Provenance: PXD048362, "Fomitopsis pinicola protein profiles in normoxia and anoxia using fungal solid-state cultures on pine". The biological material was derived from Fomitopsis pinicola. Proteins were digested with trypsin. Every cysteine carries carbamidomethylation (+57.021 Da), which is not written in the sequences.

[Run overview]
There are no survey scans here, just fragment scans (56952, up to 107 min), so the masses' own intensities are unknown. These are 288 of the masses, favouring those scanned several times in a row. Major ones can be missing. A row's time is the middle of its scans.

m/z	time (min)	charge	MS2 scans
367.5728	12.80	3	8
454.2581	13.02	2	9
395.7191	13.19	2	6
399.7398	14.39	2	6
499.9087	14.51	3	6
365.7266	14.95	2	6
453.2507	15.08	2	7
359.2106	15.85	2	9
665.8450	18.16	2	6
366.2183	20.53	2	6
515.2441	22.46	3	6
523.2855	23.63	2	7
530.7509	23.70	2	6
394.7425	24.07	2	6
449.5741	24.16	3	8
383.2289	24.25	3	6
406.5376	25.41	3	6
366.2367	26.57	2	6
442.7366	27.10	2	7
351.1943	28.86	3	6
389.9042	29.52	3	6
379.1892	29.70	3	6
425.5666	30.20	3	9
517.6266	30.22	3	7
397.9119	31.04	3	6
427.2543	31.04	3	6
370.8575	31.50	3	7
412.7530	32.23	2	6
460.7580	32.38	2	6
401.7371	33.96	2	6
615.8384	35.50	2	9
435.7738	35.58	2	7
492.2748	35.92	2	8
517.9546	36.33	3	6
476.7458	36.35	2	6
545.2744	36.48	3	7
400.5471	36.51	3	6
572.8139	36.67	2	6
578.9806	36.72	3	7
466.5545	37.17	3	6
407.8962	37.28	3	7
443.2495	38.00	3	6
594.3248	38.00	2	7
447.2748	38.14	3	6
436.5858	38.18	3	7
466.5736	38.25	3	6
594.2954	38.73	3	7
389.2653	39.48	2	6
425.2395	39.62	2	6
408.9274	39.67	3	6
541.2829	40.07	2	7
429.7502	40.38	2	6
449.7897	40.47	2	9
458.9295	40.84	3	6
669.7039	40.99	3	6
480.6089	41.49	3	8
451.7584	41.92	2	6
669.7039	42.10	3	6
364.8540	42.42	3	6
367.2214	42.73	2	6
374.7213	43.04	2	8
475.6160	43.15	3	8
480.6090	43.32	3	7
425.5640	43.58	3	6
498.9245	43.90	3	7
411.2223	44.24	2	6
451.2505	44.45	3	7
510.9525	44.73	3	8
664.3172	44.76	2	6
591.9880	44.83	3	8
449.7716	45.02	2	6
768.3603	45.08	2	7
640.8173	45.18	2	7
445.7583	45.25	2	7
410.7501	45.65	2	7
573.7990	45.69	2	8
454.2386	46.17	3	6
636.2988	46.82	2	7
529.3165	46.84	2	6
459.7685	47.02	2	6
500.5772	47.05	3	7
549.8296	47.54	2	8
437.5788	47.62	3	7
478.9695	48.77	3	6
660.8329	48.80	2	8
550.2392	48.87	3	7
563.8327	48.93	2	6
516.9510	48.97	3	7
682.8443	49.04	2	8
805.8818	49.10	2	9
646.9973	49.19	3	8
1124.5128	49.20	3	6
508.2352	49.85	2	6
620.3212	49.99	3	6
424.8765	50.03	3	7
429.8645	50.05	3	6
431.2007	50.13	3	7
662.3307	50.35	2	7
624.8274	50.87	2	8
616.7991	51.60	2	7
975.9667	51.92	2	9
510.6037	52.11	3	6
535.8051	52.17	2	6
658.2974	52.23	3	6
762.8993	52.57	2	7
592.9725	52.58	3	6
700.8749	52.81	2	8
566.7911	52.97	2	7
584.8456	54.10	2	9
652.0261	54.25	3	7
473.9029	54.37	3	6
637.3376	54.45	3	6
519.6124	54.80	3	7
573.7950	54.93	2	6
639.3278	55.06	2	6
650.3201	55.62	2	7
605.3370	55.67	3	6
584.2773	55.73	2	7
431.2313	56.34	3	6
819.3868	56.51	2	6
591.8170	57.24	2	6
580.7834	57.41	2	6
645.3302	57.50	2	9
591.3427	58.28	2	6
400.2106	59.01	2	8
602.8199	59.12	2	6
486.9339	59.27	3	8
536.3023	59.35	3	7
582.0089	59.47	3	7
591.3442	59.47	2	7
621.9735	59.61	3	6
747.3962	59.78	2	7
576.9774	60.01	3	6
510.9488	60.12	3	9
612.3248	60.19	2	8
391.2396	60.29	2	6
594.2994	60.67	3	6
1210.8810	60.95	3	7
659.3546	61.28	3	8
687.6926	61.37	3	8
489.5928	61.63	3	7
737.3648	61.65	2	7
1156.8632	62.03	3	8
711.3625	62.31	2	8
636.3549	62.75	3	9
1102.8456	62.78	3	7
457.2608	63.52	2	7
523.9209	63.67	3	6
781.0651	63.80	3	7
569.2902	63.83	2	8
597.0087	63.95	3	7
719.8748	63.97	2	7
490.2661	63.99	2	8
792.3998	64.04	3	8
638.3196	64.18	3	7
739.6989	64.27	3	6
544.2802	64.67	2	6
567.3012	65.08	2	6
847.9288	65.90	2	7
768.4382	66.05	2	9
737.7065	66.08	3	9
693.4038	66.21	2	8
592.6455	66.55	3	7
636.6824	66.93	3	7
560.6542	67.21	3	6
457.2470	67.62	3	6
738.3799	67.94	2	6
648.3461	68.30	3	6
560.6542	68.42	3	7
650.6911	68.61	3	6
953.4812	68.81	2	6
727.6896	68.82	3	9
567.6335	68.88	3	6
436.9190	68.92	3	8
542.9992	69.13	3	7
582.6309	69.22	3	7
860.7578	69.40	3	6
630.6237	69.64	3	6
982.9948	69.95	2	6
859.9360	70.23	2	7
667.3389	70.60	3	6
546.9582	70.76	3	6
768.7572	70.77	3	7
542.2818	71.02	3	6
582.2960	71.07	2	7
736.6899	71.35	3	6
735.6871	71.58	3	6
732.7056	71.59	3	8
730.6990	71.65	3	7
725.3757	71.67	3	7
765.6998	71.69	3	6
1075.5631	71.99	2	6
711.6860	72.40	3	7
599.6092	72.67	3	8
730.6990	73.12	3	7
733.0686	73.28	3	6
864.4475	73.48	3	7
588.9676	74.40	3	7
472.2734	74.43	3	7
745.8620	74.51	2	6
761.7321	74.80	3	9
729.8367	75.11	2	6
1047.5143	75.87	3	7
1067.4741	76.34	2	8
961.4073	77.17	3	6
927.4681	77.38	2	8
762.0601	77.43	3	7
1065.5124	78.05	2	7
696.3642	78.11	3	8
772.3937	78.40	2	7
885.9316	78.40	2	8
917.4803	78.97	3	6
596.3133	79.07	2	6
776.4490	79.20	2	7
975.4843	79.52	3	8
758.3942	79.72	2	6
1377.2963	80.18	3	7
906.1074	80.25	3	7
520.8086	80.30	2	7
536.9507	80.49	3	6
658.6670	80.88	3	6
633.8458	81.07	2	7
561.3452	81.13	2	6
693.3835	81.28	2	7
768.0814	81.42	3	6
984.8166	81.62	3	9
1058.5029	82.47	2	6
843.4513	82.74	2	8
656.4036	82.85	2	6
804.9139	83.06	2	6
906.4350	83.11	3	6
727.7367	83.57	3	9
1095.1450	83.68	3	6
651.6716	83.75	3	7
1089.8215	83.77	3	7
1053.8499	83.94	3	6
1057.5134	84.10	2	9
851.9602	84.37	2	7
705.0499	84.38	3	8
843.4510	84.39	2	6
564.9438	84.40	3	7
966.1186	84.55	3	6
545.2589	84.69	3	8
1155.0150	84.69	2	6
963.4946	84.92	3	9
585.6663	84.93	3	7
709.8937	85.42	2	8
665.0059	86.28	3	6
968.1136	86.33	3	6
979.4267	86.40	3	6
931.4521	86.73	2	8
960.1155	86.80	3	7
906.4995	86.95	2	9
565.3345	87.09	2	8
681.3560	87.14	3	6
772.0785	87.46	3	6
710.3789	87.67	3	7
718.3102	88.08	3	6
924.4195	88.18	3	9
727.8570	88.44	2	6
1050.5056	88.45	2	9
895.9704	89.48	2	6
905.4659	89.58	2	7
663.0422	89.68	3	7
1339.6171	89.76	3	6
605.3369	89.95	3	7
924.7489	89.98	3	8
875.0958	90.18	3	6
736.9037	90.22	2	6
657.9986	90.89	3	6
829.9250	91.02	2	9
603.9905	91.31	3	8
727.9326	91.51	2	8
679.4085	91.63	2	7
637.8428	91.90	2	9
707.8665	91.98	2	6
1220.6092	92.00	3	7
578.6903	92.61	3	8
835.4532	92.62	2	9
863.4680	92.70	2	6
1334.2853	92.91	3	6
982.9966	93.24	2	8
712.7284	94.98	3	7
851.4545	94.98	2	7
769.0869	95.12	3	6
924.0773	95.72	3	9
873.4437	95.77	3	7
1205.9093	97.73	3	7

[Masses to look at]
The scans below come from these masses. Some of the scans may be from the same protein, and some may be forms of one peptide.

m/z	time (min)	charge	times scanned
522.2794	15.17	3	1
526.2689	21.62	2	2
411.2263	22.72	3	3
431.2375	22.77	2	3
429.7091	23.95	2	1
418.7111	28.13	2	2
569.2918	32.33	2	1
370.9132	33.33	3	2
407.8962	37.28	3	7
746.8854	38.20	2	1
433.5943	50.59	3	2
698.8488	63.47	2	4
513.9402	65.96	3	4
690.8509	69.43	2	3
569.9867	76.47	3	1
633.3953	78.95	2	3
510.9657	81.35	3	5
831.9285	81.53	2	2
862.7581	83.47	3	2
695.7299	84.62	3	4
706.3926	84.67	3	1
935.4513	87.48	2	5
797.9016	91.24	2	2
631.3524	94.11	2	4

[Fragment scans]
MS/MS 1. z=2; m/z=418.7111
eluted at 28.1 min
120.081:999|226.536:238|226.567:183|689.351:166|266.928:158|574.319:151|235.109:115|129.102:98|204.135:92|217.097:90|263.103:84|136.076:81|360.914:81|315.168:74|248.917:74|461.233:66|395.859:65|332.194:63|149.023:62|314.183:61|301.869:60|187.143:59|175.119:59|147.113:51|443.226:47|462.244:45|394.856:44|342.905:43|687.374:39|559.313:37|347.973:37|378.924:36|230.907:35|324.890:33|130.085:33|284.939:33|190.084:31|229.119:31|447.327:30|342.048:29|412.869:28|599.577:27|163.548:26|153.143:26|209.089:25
Proposed peptide: FDLEQGK, probability 0.99
From: 40S ribosomal protein S4 (FOMPIDRAFT_1022605, S8EEK6, Fomitopsis schrenkii)
Peak assignments:
m/z 120.081: Imm-F
m/z 129.102: y1-H2O
m/z 130.085: y1-NH3
m/z 147.113: y1
m/z 204.135: y2
m/z 229.119: int(DL)
m/z 235.109: a2
m/z 263.103: b2
m/z 314.183: y3-H2O
m/z 315.168: y3-NH3
m/z 332.194: y3
m/z 443.226: y4-H2O
m/z 461.233: y4
m/z 574.319: y5
m/z 689.351: y6

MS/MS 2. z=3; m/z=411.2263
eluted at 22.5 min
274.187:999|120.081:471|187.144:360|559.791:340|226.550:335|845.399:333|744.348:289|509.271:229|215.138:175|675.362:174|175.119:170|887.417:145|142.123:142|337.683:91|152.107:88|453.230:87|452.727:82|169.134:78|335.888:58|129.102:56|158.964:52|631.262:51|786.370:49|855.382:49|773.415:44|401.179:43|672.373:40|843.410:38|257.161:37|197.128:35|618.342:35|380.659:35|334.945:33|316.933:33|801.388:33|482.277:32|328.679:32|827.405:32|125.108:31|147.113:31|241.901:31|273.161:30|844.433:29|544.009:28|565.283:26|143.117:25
Proposed peptide: LTITEERDVR, probability 0.99
From: 40S ribosomal protein S4 (FOMPIDRAFT_1022605, S8EEK6, Fomitopsis schrenkii)
Peak assignments:
m/z 175.119: y1
m/z 187.144: a2
m/z 197.128: b2-H2O
m/z 215.138: b2
m/z 257.161: y2-NH3
m/z 273.161: y4++
m/z 274.187: y2
m/z 328.679: y5-H2O++
m/z 337.683: y5++
m/z 401.179: int(ERD)
m/z 452.727: y7++
m/z 453.230: y7++ 13C
m/z 509.271: y8++
m/z 559.791: y9++
m/z 786.370: y6-NH3
m/z 887.417: y7-NH3

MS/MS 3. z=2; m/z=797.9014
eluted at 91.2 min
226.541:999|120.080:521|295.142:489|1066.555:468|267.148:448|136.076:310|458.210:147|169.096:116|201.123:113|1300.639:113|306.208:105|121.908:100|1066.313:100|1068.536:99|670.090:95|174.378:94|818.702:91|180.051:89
Proposed peptide: FFYAPAFDIYGGVK, probability 0.60
From: glycine--tRNA ligase (FOMPIDRAFT_1112855, S8EPC4, Fomitopsis schrenkii), if the peptide is right
Peak assignments:
m/z 120.080: Imm-F
m/z 136.076: Imm-Y
m/z 169.096: int(AP)
m/z 267.148: a2
m/z 295.142: b2
m/z 458.210: b3
m/z 1066.555: y10
m/z 1300.639: y12

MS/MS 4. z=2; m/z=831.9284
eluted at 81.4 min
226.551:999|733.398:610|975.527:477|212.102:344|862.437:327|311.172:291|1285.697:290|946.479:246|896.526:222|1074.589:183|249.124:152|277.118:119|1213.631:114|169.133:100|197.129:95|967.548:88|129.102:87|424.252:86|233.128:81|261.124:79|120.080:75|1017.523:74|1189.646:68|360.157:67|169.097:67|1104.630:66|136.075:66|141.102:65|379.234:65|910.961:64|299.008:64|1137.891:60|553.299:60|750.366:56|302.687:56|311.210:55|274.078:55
Proposed peptide: EFTPNVIEPSFGLGR, probability 0.90
From: glycine--tRNA ligase (FOMPIDRAFT_1112855, S8EPC4, Fomitopsis schrenkii)
Peak assignments:
m/z 120.080: Imm-F
m/z 249.124: a2
m/z 277.118: b2
m/z 311.172: int(PNV)
m/z 360.157: b3-H2O
m/z 424.252: int(PNVI)
m/z 553.299: int(PNVIE)
m/z 733.398: y7
m/z 862.437: y8
m/z 975.527: y9
m/z 1074.589: y10
m/z 1285.697: y12

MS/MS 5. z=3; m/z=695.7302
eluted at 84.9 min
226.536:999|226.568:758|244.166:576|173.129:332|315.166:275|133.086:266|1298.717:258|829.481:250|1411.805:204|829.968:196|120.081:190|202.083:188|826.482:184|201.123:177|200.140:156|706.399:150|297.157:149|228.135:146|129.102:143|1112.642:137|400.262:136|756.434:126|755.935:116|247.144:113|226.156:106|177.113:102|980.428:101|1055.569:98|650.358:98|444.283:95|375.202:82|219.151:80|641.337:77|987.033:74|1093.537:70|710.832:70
Proposed peptide: ISNIFVIGEGTKPWVSLPK, probability 0.50 or ISNIFVLGEGTKPWVSLPK, probability 0.50
These differ only by I and L, which have the same mass.
From: 40S ribosomal protein S4 (FOMPIDRAFT_1022605, S8EEK6, Fomitopsis schrenkii)
Peak assignments for the leading candidate:
m/z 120.081: Imm-F
m/z 129.102: y1-H2O
m/z 173.129: a2
m/z 200.140: int(NI-CO)
m/z 201.123: b2
m/z 202.083: int(SN)
m/z 219.151: int(FV-CO)
m/z 226.156: y2-H2O
m/z 228.135: int(NI)
m/z 244.166: y2
m/z 247.144: int(FV)
m/z 297.157: b3-H2O
m/z 315.166: b3
m/z 375.202: int(NIF)
m/z 444.283: y4
m/z 641.337: y12-NH3++
m/z 706.399: y13++
m/z 755.935: y14++
m/z 756.434: y14++ 13C
m/z 826.482: y7
m/z 829.481: y15++
m/z 1112.642: y10
m/z 1298.717: y12
m/z 1411.805: y13

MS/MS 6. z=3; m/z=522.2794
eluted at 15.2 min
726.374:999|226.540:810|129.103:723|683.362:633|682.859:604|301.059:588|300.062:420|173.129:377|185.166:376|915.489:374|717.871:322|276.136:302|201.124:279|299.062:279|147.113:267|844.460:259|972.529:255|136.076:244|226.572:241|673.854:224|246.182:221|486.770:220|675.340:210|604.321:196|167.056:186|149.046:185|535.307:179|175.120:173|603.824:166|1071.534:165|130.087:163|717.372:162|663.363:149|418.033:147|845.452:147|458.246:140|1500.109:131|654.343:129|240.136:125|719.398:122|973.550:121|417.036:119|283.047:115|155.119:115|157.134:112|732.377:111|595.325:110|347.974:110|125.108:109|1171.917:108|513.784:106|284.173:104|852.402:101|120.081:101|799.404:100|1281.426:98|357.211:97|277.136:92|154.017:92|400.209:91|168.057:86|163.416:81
Proposed peptide: LSGTYAPRPSPGPHK, probability 0.99
From: 40S ribosomal protein S4 (FOMPIDRAFT_1022605, S8EEK6, Fomitopsis schrenkii)
Peak assignments:
m/z 129.103: y1-H2O
m/z 130.087: y1-NH3
m/z 136.076: Imm-Y
m/z 147.113: y1
m/z 173.129: a2
m/z 201.124: b2
m/z 240.136: b3-H2O
m/z 284.173: y2
m/z 486.770: y9++
m/z 513.784: y10-NH3++
m/z 535.307: y5
m/z 603.824: y11++
m/z 604.321: y6-H2O
m/z 654.343: y12++
m/z 673.854: y13-H2O++
m/z 682.859: y13++
m/z 683.362: y13++ 13C
m/z 717.372: y14-H2O++
m/z 717.871: y14-NH3++
m/z 726.374: y14++
m/z 972.529: y9

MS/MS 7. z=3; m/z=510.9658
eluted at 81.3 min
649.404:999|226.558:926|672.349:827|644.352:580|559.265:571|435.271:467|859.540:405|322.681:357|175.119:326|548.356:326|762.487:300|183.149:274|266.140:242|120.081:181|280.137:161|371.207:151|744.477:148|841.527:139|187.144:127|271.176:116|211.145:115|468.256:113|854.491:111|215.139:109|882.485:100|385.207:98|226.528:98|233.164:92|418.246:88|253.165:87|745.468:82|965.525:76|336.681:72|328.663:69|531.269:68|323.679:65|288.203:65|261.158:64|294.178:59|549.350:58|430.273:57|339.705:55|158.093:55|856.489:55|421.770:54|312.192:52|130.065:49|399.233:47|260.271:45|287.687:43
Proposed peptide: LRECLPLTIFLR, probability 0.99
From: 40S ribosomal protein S4 (FOMPIDRAFT_1022605, S8EEK6, Fomitopsis schrenkii)
Peak assignments:
m/z 120.081: Imm-F
m/z 158.093: y1-NH3
m/z 175.119: y1
m/z 183.149: int(LP-CO)
m/z 187.144: int(LT-CO)
m/z 211.145: int(LP)
m/z 215.139: int(LT)
m/z 233.164: int(IF-CO)
m/z 253.165: b2-NH3
m/z 261.158: int(IF)
m/z 271.176: y2-NH3
m/z 280.137: b4++
m/z 288.203: y2
m/z 312.192: int(PLT)
m/z 336.681: b5++
m/z 385.207: b6++
m/z 399.233: b3
m/z 418.246: y3-NH3
m/z 430.273: y7++
m/z 435.271: y3
m/z 531.269: a4
m/z 548.356: y4
m/z 559.265: b4
m/z 644.352: a5
m/z 649.404: y5
m/z 672.349: b5
m/z 744.477: y6-H2O
m/z 762.487: y6
m/z 841.527: y7-H2O
m/z 854.491: a7
m/z 859.540: y7
m/z 882.485: b7
m/z 965.525: b8-H2O

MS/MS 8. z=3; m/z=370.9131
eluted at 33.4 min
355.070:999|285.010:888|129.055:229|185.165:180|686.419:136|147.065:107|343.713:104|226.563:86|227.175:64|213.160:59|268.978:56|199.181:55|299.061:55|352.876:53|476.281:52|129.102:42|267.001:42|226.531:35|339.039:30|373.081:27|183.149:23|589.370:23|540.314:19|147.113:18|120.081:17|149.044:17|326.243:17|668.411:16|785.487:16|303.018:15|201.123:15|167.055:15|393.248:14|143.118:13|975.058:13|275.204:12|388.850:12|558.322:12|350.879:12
Proposed peptide: VLIVPLSNKK, probability 0.99
From: glycine--tRNA ligase (FOMPIDRAFT_1112855, S8EPC4, Fomitopsis schrenkii)
Peak assignments:
m/z 129.102: y1-H2O
m/z 147.113: y1
m/z 185.165: a2
m/z 213.160: b2
m/z 275.204: y2
m/z 326.243: b3
m/z 343.713: y6++
m/z 393.248: y7++
m/z 476.281: y4
m/z 589.370: y5
m/z 668.411: y6-H2O
m/z 686.419: y6
m/z 785.487: y7

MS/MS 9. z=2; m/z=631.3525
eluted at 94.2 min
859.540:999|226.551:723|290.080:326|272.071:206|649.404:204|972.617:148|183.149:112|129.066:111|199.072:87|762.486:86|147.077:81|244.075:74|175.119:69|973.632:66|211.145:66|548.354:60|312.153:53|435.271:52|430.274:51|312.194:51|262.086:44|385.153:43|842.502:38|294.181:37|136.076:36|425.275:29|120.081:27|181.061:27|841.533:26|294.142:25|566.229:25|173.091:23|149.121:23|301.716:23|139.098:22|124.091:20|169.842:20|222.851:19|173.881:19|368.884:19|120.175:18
Compared with scan 7, the neutral mass is about 269.19 Da lighter. The peaks in common include scan 7's y1, y3, y4, y5, y6, y7 and y7++. Shifted by that mass: that scan's b4 to 290.080 (b2 here).
Proposed peptide: ECLPLTIFLR, probability 0.99
From: 40S ribosomal protein S4 (FOMPIDRAFT_1022605, S8EEK6, Fomitopsis schrenkii)
Peak assignments:
m/z 120.081: Imm-F
m/z 175.119: y1
m/z 183.149: int(LP-CO)
m/z 211.145: int(LP)
m/z 262.086: a2
m/z 272.071: b2-H2O
m/z 290.080: b2
m/z 294.181: int(PLT-H2O)
m/z 312.194: int(PLT)
m/z 385.153: b3-H2O
m/z 425.275: int(LPLT)
m/z 430.274: y7++
m/z 435.271: y3
m/z 548.354: y4
m/z 649.404: y5
m/z 762.486: y6
m/z 841.533: y7-H2O
m/z 859.540: y7
m/z 972.617: y8

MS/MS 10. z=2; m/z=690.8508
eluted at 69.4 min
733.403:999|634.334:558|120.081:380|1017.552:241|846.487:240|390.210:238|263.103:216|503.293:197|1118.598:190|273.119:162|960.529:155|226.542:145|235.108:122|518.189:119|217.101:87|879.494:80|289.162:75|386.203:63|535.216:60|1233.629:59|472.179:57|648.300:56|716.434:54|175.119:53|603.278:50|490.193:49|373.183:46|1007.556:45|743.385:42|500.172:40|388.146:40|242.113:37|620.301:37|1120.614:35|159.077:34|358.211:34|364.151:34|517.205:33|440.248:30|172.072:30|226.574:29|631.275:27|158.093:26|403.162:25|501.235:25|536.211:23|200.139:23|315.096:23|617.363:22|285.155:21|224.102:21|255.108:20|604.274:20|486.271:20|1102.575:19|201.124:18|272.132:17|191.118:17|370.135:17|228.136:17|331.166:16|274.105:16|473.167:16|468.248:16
Proposed peptide: FDTGNIVMITGGR, probability 0.99
From: 40S ribosomal protein S4 (FOMPIDRAFT_1022605, S8EEK6, Fomitopsis schrenkii)
Peak assignments:
m/z 120.081: Imm-F
m/z 158.093: y1-NH3
m/z 159.077: int(TG)
m/z 172.072: int(GN)
m/z 175.119: y1
m/z 200.139: int(NI-CO)
m/z 228.136: int(NI)
m/z 235.108: a2
m/z 255.108: int(TGN-H2O)
m/z 263.103: b2
m/z 272.132: y3-NH3
m/z 273.119: int(TGN)
m/z 274.105: int(DTG)
m/z 285.155: int(GNI)
m/z 289.162: y3
m/z 364.151: b3
m/z 373.183: y4-NH3
m/z 386.203: int(TGNI)
m/z 388.146: int(DTGN)
m/z 390.210: y4
m/z 403.162: b4-H2O
m/z 486.271: y5-NH3
m/z 503.293: y5
m/z 517.205: b5-H2O
m/z 518.189: b5-NH3
m/z 535.216: b5
m/z 620.301: a6
m/z 631.275: b6-NH3
m/z 634.334: y6
m/z 648.300: b6
m/z 733.403: y7
m/z 846.487: y8
m/z 960.529: y9
m/z 1017.552: y10
m/z 1118.598: y11
m/z 1233.629: y12

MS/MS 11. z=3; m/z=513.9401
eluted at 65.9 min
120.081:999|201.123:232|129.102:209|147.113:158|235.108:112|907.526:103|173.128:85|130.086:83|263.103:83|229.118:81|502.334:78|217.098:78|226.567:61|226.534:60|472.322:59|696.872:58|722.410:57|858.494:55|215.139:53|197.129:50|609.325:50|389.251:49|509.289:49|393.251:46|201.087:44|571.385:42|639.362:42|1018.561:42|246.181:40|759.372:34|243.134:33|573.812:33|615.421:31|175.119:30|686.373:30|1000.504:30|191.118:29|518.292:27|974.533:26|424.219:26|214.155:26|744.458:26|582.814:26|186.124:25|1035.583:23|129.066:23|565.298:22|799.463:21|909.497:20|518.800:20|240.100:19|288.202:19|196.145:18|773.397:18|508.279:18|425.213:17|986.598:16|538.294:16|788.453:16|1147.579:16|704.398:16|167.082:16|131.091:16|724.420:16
Relative to scan 1, this peptide measures about 703.39 Da heavier. The peaks in common include that scan's b2 and y1. Shifted by that mass: that scan's y2 to 907.526 (y8 here), y3 to 1035.583 (y9 here).
Proposed peptide: FDLEQGKITDFVK, probability 0.99
From: 40S ribosomal protein S4 (FOMPIDRAFT_1022605, S8EEK6, Fomitopsis schrenkii)
Peak assignments:
m/z 120.081: Imm-F
m/z 129.102: y1-H2O
m/z 130.086: y1-NH3
m/z 131.091: y1-NH3 13C
m/z 147.113: y1
m/z 186.124: int(GK)
m/z 197.129: y3++
m/z 201.123: int(DL-CO)
m/z 215.139: int(IT)
m/z 229.118: int(DL)
m/z 235.108: a2
m/z 243.134: int(LE)
m/z 246.181: y2
m/z 263.103: b2
m/z 393.251: y3
m/z 508.279: y4
m/z 509.289: y9-H2O++
m/z 518.292: y9++
m/z 573.812: y10-H2O++
m/z 582.814: y10++
m/z 609.325: y5
m/z 639.362: y11++
m/z 696.872: y12++
m/z 704.398: y6-H2O
m/z 722.410: y6
m/z 907.526: y8
m/z 1018.561: y9-NH3
m/z 1035.583: y9

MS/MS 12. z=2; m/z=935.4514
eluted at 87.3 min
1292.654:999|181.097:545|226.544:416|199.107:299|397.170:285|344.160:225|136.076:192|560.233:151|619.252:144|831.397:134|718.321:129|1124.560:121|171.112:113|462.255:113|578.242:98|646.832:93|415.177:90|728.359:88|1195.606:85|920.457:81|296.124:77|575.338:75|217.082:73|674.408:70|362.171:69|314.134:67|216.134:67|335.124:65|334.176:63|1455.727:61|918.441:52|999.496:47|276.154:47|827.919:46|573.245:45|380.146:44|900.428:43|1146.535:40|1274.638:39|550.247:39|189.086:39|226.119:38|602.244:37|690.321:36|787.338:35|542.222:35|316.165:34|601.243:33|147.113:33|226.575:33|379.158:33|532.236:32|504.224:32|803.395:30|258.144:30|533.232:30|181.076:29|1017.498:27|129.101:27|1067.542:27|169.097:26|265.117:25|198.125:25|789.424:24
Proposed peptide: TDPTYPAGFMDVISVEK, probability 0.99
From: 40S ribosomal protein S4 (FOMPIDRAFT_1022605, S8EEK6, Fomitopsis schrenkii)
Peak assignments:
m/z 129.101: y1-H2O
m/z 136.076: Imm-Y
m/z 147.113: y1
m/z 169.097: int(PA)
m/z 171.112: int(PT-CO)
m/z 181.097: int(PT-H2O)
m/z 189.086: a2
m/z 199.107: int(PT)
m/z 217.082: b2
m/z 226.119: int(PAG)
m/z 258.144: y2-H2O
m/z 265.117: int(TY)
m/z 276.154: y2
m/z 296.124: b3-H2O
m/z 314.134: b3
m/z 344.160: int(PTY-H2O)
m/z 362.171: int(PTY)
m/z 397.170: b4-H2O
m/z 415.177: b4
m/z 462.255: y4
m/z 504.224: int(PAGFM)
m/z 550.247: a5
m/z 560.233: b5-H2O
m/z 575.338: y5
m/z 578.242: b5
m/z 619.252: int(PAGFMD)
m/z 646.832: y12++
m/z 674.408: y6
m/z 728.359: y13++
m/z 789.424: y7
m/z 1067.542: y9
m/z 1124.560: y10
m/z 1195.606: y11
m/z 1274.638: y12-H2O
m/z 1292.654: y12
m/z 1455.727: y13

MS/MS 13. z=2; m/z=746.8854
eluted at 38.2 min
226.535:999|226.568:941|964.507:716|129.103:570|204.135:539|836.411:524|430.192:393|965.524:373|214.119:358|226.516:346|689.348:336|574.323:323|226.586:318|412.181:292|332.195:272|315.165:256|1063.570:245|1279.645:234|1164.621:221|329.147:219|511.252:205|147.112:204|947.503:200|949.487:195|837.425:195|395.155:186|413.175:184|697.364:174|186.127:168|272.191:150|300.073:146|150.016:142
Relative to scan 1, the neutral mass is about 656.35 Da heavier. The peaks in common include scan 1's y1, y2, y3, y5 and y6.
Proposed peptide: VNDTVKFDLEQGK, probability 0.99
From: 40S ribosomal protein S4 (FOMPIDRAFT_1022605, S8EEK6, Fomitopsis schrenkii)
Peak assignments:
m/z 129.103: y1-H2O
m/z 147.112: y1
m/z 186.127: a2
m/z 204.135: y2
m/z 214.119: b2
m/z 315.165: y3-NH3
m/z 329.147: b3
m/z 332.195: y3
m/z 412.181: b4-H2O
m/z 430.192: b4
m/z 511.252: b5-H2O
m/z 574.323: y5
m/z 689.348: y6
m/z 697.364: y12++
m/z 836.411: y7
m/z 964.507: y8
m/z 1063.570: y9
m/z 1164.621: y10
m/z 1279.645: y11

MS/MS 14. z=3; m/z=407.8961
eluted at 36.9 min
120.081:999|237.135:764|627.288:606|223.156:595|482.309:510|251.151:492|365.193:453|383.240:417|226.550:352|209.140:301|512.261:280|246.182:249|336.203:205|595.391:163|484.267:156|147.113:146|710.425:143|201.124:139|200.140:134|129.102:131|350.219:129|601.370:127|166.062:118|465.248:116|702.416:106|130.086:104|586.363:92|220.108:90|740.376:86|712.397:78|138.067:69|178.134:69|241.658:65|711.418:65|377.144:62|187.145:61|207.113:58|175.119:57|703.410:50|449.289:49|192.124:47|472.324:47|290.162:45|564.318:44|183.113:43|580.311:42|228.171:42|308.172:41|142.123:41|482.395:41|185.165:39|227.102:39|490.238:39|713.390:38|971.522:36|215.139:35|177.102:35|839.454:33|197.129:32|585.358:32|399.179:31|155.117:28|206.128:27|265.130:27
Proposed peptide: no confident match

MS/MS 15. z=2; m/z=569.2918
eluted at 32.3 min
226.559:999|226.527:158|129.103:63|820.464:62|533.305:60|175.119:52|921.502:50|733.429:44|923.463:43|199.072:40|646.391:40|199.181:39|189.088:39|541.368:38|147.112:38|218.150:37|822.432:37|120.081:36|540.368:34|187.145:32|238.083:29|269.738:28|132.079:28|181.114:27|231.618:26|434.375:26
Proposed peptide: DTTSSLALSSR, probability 0.99
From: Pantoate--beta-alanine ligase (FOMPIDRAFT_1159617, S8EDF0, Fomitopsis schrenkii)
Peak assignments:
m/z 175.119: y1
m/z 189.088: a2
m/z 199.072: b2-H2O
m/z 533.305: y5
m/z 646.391: y6
m/z 733.429: y7
m/z 820.464: y8
m/z 921.502: y9

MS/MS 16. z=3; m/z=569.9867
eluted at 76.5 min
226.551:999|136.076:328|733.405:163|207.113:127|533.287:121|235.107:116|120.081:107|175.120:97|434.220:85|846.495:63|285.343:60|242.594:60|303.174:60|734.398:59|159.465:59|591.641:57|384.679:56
Proposed peptide: YALTGKEVLSIVMQR, probability 0.99
From: 40S ribosomal protein S4 (FOMPIDRAFT_1022605, S8EEK6, Fomitopsis schrenkii)
Peak assignments:
m/z 136.076: Imm-Y
m/z 175.120: y1
m/z 207.113: a2
m/z 235.107: b2
m/z 303.174: y2
m/z 434.220: y3
m/z 533.287: y4
m/z 733.405: y6
m/z 846.495: y7

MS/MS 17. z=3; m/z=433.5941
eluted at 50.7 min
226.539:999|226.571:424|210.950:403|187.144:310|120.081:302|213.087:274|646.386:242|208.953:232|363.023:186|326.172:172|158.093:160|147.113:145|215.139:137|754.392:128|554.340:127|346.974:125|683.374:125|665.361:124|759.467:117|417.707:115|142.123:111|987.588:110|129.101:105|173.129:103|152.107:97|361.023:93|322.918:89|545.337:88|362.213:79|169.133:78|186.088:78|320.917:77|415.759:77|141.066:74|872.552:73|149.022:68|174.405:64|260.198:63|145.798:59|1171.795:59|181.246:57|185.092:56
Proposed peptide: LTPDLLTIERK, probability 0.99
From: glycine--tRNA ligase (FOMPIDRAFT_1112855, S8EPC4, Fomitopsis schrenkii)
Peak assignments:
m/z 129.101: y1-H2O
m/z 147.113: y1
m/z 187.144: a2
m/z 215.139: b2
m/z 362.213: y9+++
m/z 545.337: y4
m/z 646.386: y5
m/z 759.467: y6
m/z 872.552: y7
m/z 987.588: y8

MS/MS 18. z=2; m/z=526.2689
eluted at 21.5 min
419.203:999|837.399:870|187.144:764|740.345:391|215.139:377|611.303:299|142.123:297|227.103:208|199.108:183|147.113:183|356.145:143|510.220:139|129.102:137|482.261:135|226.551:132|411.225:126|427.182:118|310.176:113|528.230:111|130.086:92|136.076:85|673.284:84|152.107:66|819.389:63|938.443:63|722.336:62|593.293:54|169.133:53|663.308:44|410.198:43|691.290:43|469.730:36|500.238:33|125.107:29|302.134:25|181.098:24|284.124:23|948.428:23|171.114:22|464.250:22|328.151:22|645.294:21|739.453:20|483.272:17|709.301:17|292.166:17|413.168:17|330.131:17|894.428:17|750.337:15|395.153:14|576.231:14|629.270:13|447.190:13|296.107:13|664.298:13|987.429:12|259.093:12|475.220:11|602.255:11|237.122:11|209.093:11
Proposed peptide: ITPEEATYK, probability 0.99
From: 40S ribosomal protein S4 (FOMPIDRAFT_1022605, S8EEK6, Fomitopsis schrenkii)
Peak assignments:
m/z 129.102: y1-H2O
m/z 130.086: y1-NH3
m/z 136.076: Imm-Y
m/z 147.113: y1
m/z 171.114: int(TP-CO)
m/z 181.098: int(TP-H2O)
m/z 187.144: a2
m/z 199.108: int(TP)
m/z 209.093: int(PE-H2O)
m/z 215.139: b2
m/z 227.103: int(PE)
m/z 259.093: int(EE)
m/z 284.124: int(EAT-H2O)
m/z 292.166: y2-H2O
m/z 302.134: int(EAT)
m/z 310.176: y2
m/z 328.151: int(TPE)
m/z 330.131: int(EEA)
m/z 356.145: int(PEE)
m/z 410.198: y7-H2O++
m/z 411.225: y3
m/z 419.203: y7++
m/z 427.182: int(PEEA)
m/z 464.250: y4-H2O
m/z 469.730: y8++
m/z 482.261: y4
m/z 528.230: int(PEEAT)
m/z 593.293: y5-H2O
m/z 611.303: y5
m/z 691.290: int(PEEATY)
m/z 722.336: y6-H2O
m/z 740.345: y6
m/z 819.389: y7-H2O
m/z 837.399: y7
m/z 938.443: y8

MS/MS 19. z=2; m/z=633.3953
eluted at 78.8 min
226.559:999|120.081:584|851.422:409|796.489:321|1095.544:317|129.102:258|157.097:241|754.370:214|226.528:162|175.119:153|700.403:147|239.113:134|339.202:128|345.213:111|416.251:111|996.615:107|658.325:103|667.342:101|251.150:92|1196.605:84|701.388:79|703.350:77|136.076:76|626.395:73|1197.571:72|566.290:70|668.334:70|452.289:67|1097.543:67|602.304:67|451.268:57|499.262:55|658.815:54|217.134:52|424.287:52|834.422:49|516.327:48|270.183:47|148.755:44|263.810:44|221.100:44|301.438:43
Proposed peptide: GVLSLPALVAPTK, probability 0.90
From: glycine--tRNA ligase (FOMPIDRAFT_1112855, S8EPC4, Fomitopsis schrenkii)
Peak assignments:
m/z 129.102: a2
m/z 157.097: b2
m/z 270.183: b3
m/z 339.202: b4-H2O
m/z 345.213: y3
m/z 416.251: y4
m/z 452.289: b5-H2O
m/z 796.489: y8
m/z 996.615: y10
Likely interfering peptide: VGFFLHTPFPSSEIYR, charge 3, m/z 632.99; its peaks: y1 175.119, y3 451.268, y5 667.342, y6 754.370, y7 851.422, y9 1095.544

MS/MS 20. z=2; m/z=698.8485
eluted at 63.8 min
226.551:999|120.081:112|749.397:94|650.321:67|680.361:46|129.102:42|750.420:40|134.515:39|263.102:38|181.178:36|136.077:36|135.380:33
Against scan 10, this peptide measures about 16.00 Da heavier. The peaks in common include that scan's b2. Moved by the same mass: that scan's y6 to 650.321, y7 to 749.397.
Proposed peptide: FDTGNIVM(ox)ITGGR, probability 0.90
From: 40S ribosomal protein S4 (FOMPIDRAFT_1022605, S8EEK6, Fomitopsis schrenkii)
Peak assignments:
m/z 120.081: Imm-F
m/z 263.102: b2
m/z 650.321: y6
m/z 749.397: y7

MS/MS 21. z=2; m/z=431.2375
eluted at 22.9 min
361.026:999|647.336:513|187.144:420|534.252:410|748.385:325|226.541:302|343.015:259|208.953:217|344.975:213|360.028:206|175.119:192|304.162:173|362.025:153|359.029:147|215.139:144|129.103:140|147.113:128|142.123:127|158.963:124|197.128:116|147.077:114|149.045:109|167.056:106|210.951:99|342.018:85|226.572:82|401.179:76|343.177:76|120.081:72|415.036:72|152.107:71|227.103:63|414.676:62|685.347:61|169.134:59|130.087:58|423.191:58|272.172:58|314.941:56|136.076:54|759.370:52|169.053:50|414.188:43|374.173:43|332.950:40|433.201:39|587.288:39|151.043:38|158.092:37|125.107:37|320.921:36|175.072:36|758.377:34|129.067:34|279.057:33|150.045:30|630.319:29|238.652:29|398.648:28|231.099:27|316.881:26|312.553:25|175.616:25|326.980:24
Proposed peptide: LTITEER, probability 0.99
From: 40S ribosomal protein S4 (FOMPIDRAFT_1022605, S8EEK6, Fomitopsis schrenkii)
Peak assignments:
m/z 158.092: y1-NH3
m/z 175.119: y1
m/z 187.144: a2
m/z 197.128: b2-H2O
m/z 215.139: b2
m/z 304.162: y2
m/z 433.201: y3
m/z 534.252: y4
m/z 647.336: y5
m/z 748.385: y6

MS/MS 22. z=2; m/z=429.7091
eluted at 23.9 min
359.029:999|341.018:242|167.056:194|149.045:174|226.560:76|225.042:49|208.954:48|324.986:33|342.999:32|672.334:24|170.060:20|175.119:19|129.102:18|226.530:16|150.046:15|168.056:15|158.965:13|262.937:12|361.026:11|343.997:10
Proposed peptide: WPEAAER, probability 0.90
From: glycine--tRNA ligase (FOMPIDRAFT_1112855, S8EPC4, Fomitopsis schrenkii)
Peak assignments:
m/z 175.119: y1
m/z 672.334: y6

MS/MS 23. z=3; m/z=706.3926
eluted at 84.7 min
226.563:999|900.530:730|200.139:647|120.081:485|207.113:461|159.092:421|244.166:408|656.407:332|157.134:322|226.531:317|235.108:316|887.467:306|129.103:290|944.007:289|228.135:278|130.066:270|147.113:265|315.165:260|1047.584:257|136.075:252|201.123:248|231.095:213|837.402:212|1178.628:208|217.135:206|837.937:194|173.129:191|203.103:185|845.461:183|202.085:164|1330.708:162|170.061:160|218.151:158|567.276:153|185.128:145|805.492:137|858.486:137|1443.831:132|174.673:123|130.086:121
Proposed peptide: ISNIFVLGEGTKPW(diox)VSLPK, probability 0.30 or ISNIFVIGEGTKPW(diox)VSLPK, probability 0.10
These differ only by I and L, which have the same mass.
From: 40S ribosomal protein S4 (FOMPIDRAFT_1022605, S8EEK6, Fomitopsis schrenkii), if the peptide is right
Peak assignments for the leading candidate:
m/z 120.081: Imm-F
m/z 129.103: y1-H2O
m/z 130.086: y1-NH3
m/z 147.113: y1
m/z 159.092: Imm-W
m/z 173.129: a2
m/z 201.123: b2
m/z 244.166: y2
m/z 315.165: b3
m/z 845.461: y15++
m/z 858.486: y7
m/z 1330.708: y12

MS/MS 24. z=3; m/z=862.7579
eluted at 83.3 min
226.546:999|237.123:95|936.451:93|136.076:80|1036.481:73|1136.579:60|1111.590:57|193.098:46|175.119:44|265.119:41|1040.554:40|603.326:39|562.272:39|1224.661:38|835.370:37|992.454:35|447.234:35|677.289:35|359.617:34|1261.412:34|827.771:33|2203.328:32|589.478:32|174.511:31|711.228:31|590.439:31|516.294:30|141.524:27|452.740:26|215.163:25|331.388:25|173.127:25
Proposed peptide: YSRNDELGTPFGITVDFASVQNR, probability 0.90
From: glycine--tRNA ligase (FOMPIDRAFT_1112855, S8EPC4, Fomitopsis schrenkii)
Peak assignments:
m/z 136.076: Imm-Y
m/z 175.119: y1
m/z 516.294: y4
m/z 603.326: y5
m/z 936.451: y8
m/z 1036.481: b9
m/z 1136.579: y10

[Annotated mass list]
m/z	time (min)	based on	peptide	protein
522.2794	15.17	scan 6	LSGTYAPRPSPGPHK	40S ribosomal protein S4 (S8EEK6)
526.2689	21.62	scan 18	ITPEEATYK	40S ribosomal protein S4 (S8EEK6)
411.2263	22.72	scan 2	LTITEERDVR	40S ribosomal protein S4 (S8EEK6)
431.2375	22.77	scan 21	LTITEER	40S ribosomal protein S4 (S8EEK6)
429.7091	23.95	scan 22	WPEAAER	glycine--tRNA ligase (S8EPC4)
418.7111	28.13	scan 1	FDLEQGK	40S ribosomal protein S4 (S8EEK6)
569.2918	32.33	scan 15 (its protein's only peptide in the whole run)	DTTSSLALSSR	Pantoate--beta-alanine ligase (S8EDF0) (rests on one peptide)
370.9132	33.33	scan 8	VLIVPLSNKK	glycine--tRNA ligase (S8EPC4)
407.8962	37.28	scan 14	no label	-
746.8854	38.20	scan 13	VNDTVKFDLEQGK	40S ribosomal protein S4 (S8EEK6)
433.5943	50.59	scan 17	LTPDLLTIERK	glycine--tRNA ligase (S8EPC4)
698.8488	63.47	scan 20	FDTGNIVM(ox)ITGGR	40S ribosomal protein S4 (S8EEK6)
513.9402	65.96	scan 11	FDLEQGKITDFVK	40S ribosomal protein S4 (S8EEK6)
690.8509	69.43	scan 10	FDTGNIVMITGGR	40S ribosomal protein S4 (S8EEK6)
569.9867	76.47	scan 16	YALTGKEVLSIVMQR	40S ribosomal protein S4 (S8EEK6)
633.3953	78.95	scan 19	GVLSLPALVAPTK	glycine--tRNA ligase (S8EPC4)
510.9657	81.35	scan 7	LRECLPLTIFLR	40S ribosomal protein S4 (S8EEK6)
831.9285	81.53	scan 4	EFTPNVIEPSFGLGR	glycine--tRNA ligase (S8EPC4)
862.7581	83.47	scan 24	YSRNDELGTPFGITVDFASVQNR	glycine--tRNA ligase (S8EPC4)
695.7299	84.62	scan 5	ISNIFVIGEGTKPWVSLPK (I or L uncertain)	40S ribosomal protein S4 (S8EEK6)
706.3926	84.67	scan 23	ISNIFVLGEGTKPW(diox)VSLPK (only a guess)	40S ribosomal protein S4 (S8EEK6), if the peptide is right
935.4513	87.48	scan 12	TDPTYPAGFMDVISVEK	40S ribosomal protein S4 (S8EEK6)
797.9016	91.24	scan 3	FFYAPAFDIYGGVK (uncertain)	glycine--tRNA ligase (S8EPC4), if the peptide is right
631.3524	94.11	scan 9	ECLPLTIFLR	40S ribosomal protein S4 (S8EEK6)

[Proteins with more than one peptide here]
- Scans 1, 2, 5, 6, 7, 9, 10, 11, 12, 13, 16, 18, 20 and 21: 13 peptides of 40S ribosomal protein S4 (FOMPIDRAFT_1022605, S8EEK6, Fomitopsis schrenkii). These scans cover residues 5-31, 36-50, 60-76, 96-104, 138-169, 204-222 and 228-237 of its 245 residues. Scan 23 may belong here too.
- Scans 4, 8, 17, 19, 22 and 24: 6 peptides of glycine--tRNA ligase (FOMPIDRAFT_1112855, S8EPC4, Fomitopsis schrenkii). These scans cover residues 477-487, 495-509, 529-551, 584-606 and 640-646 of its 657 residues. Scan 3 may belong here too.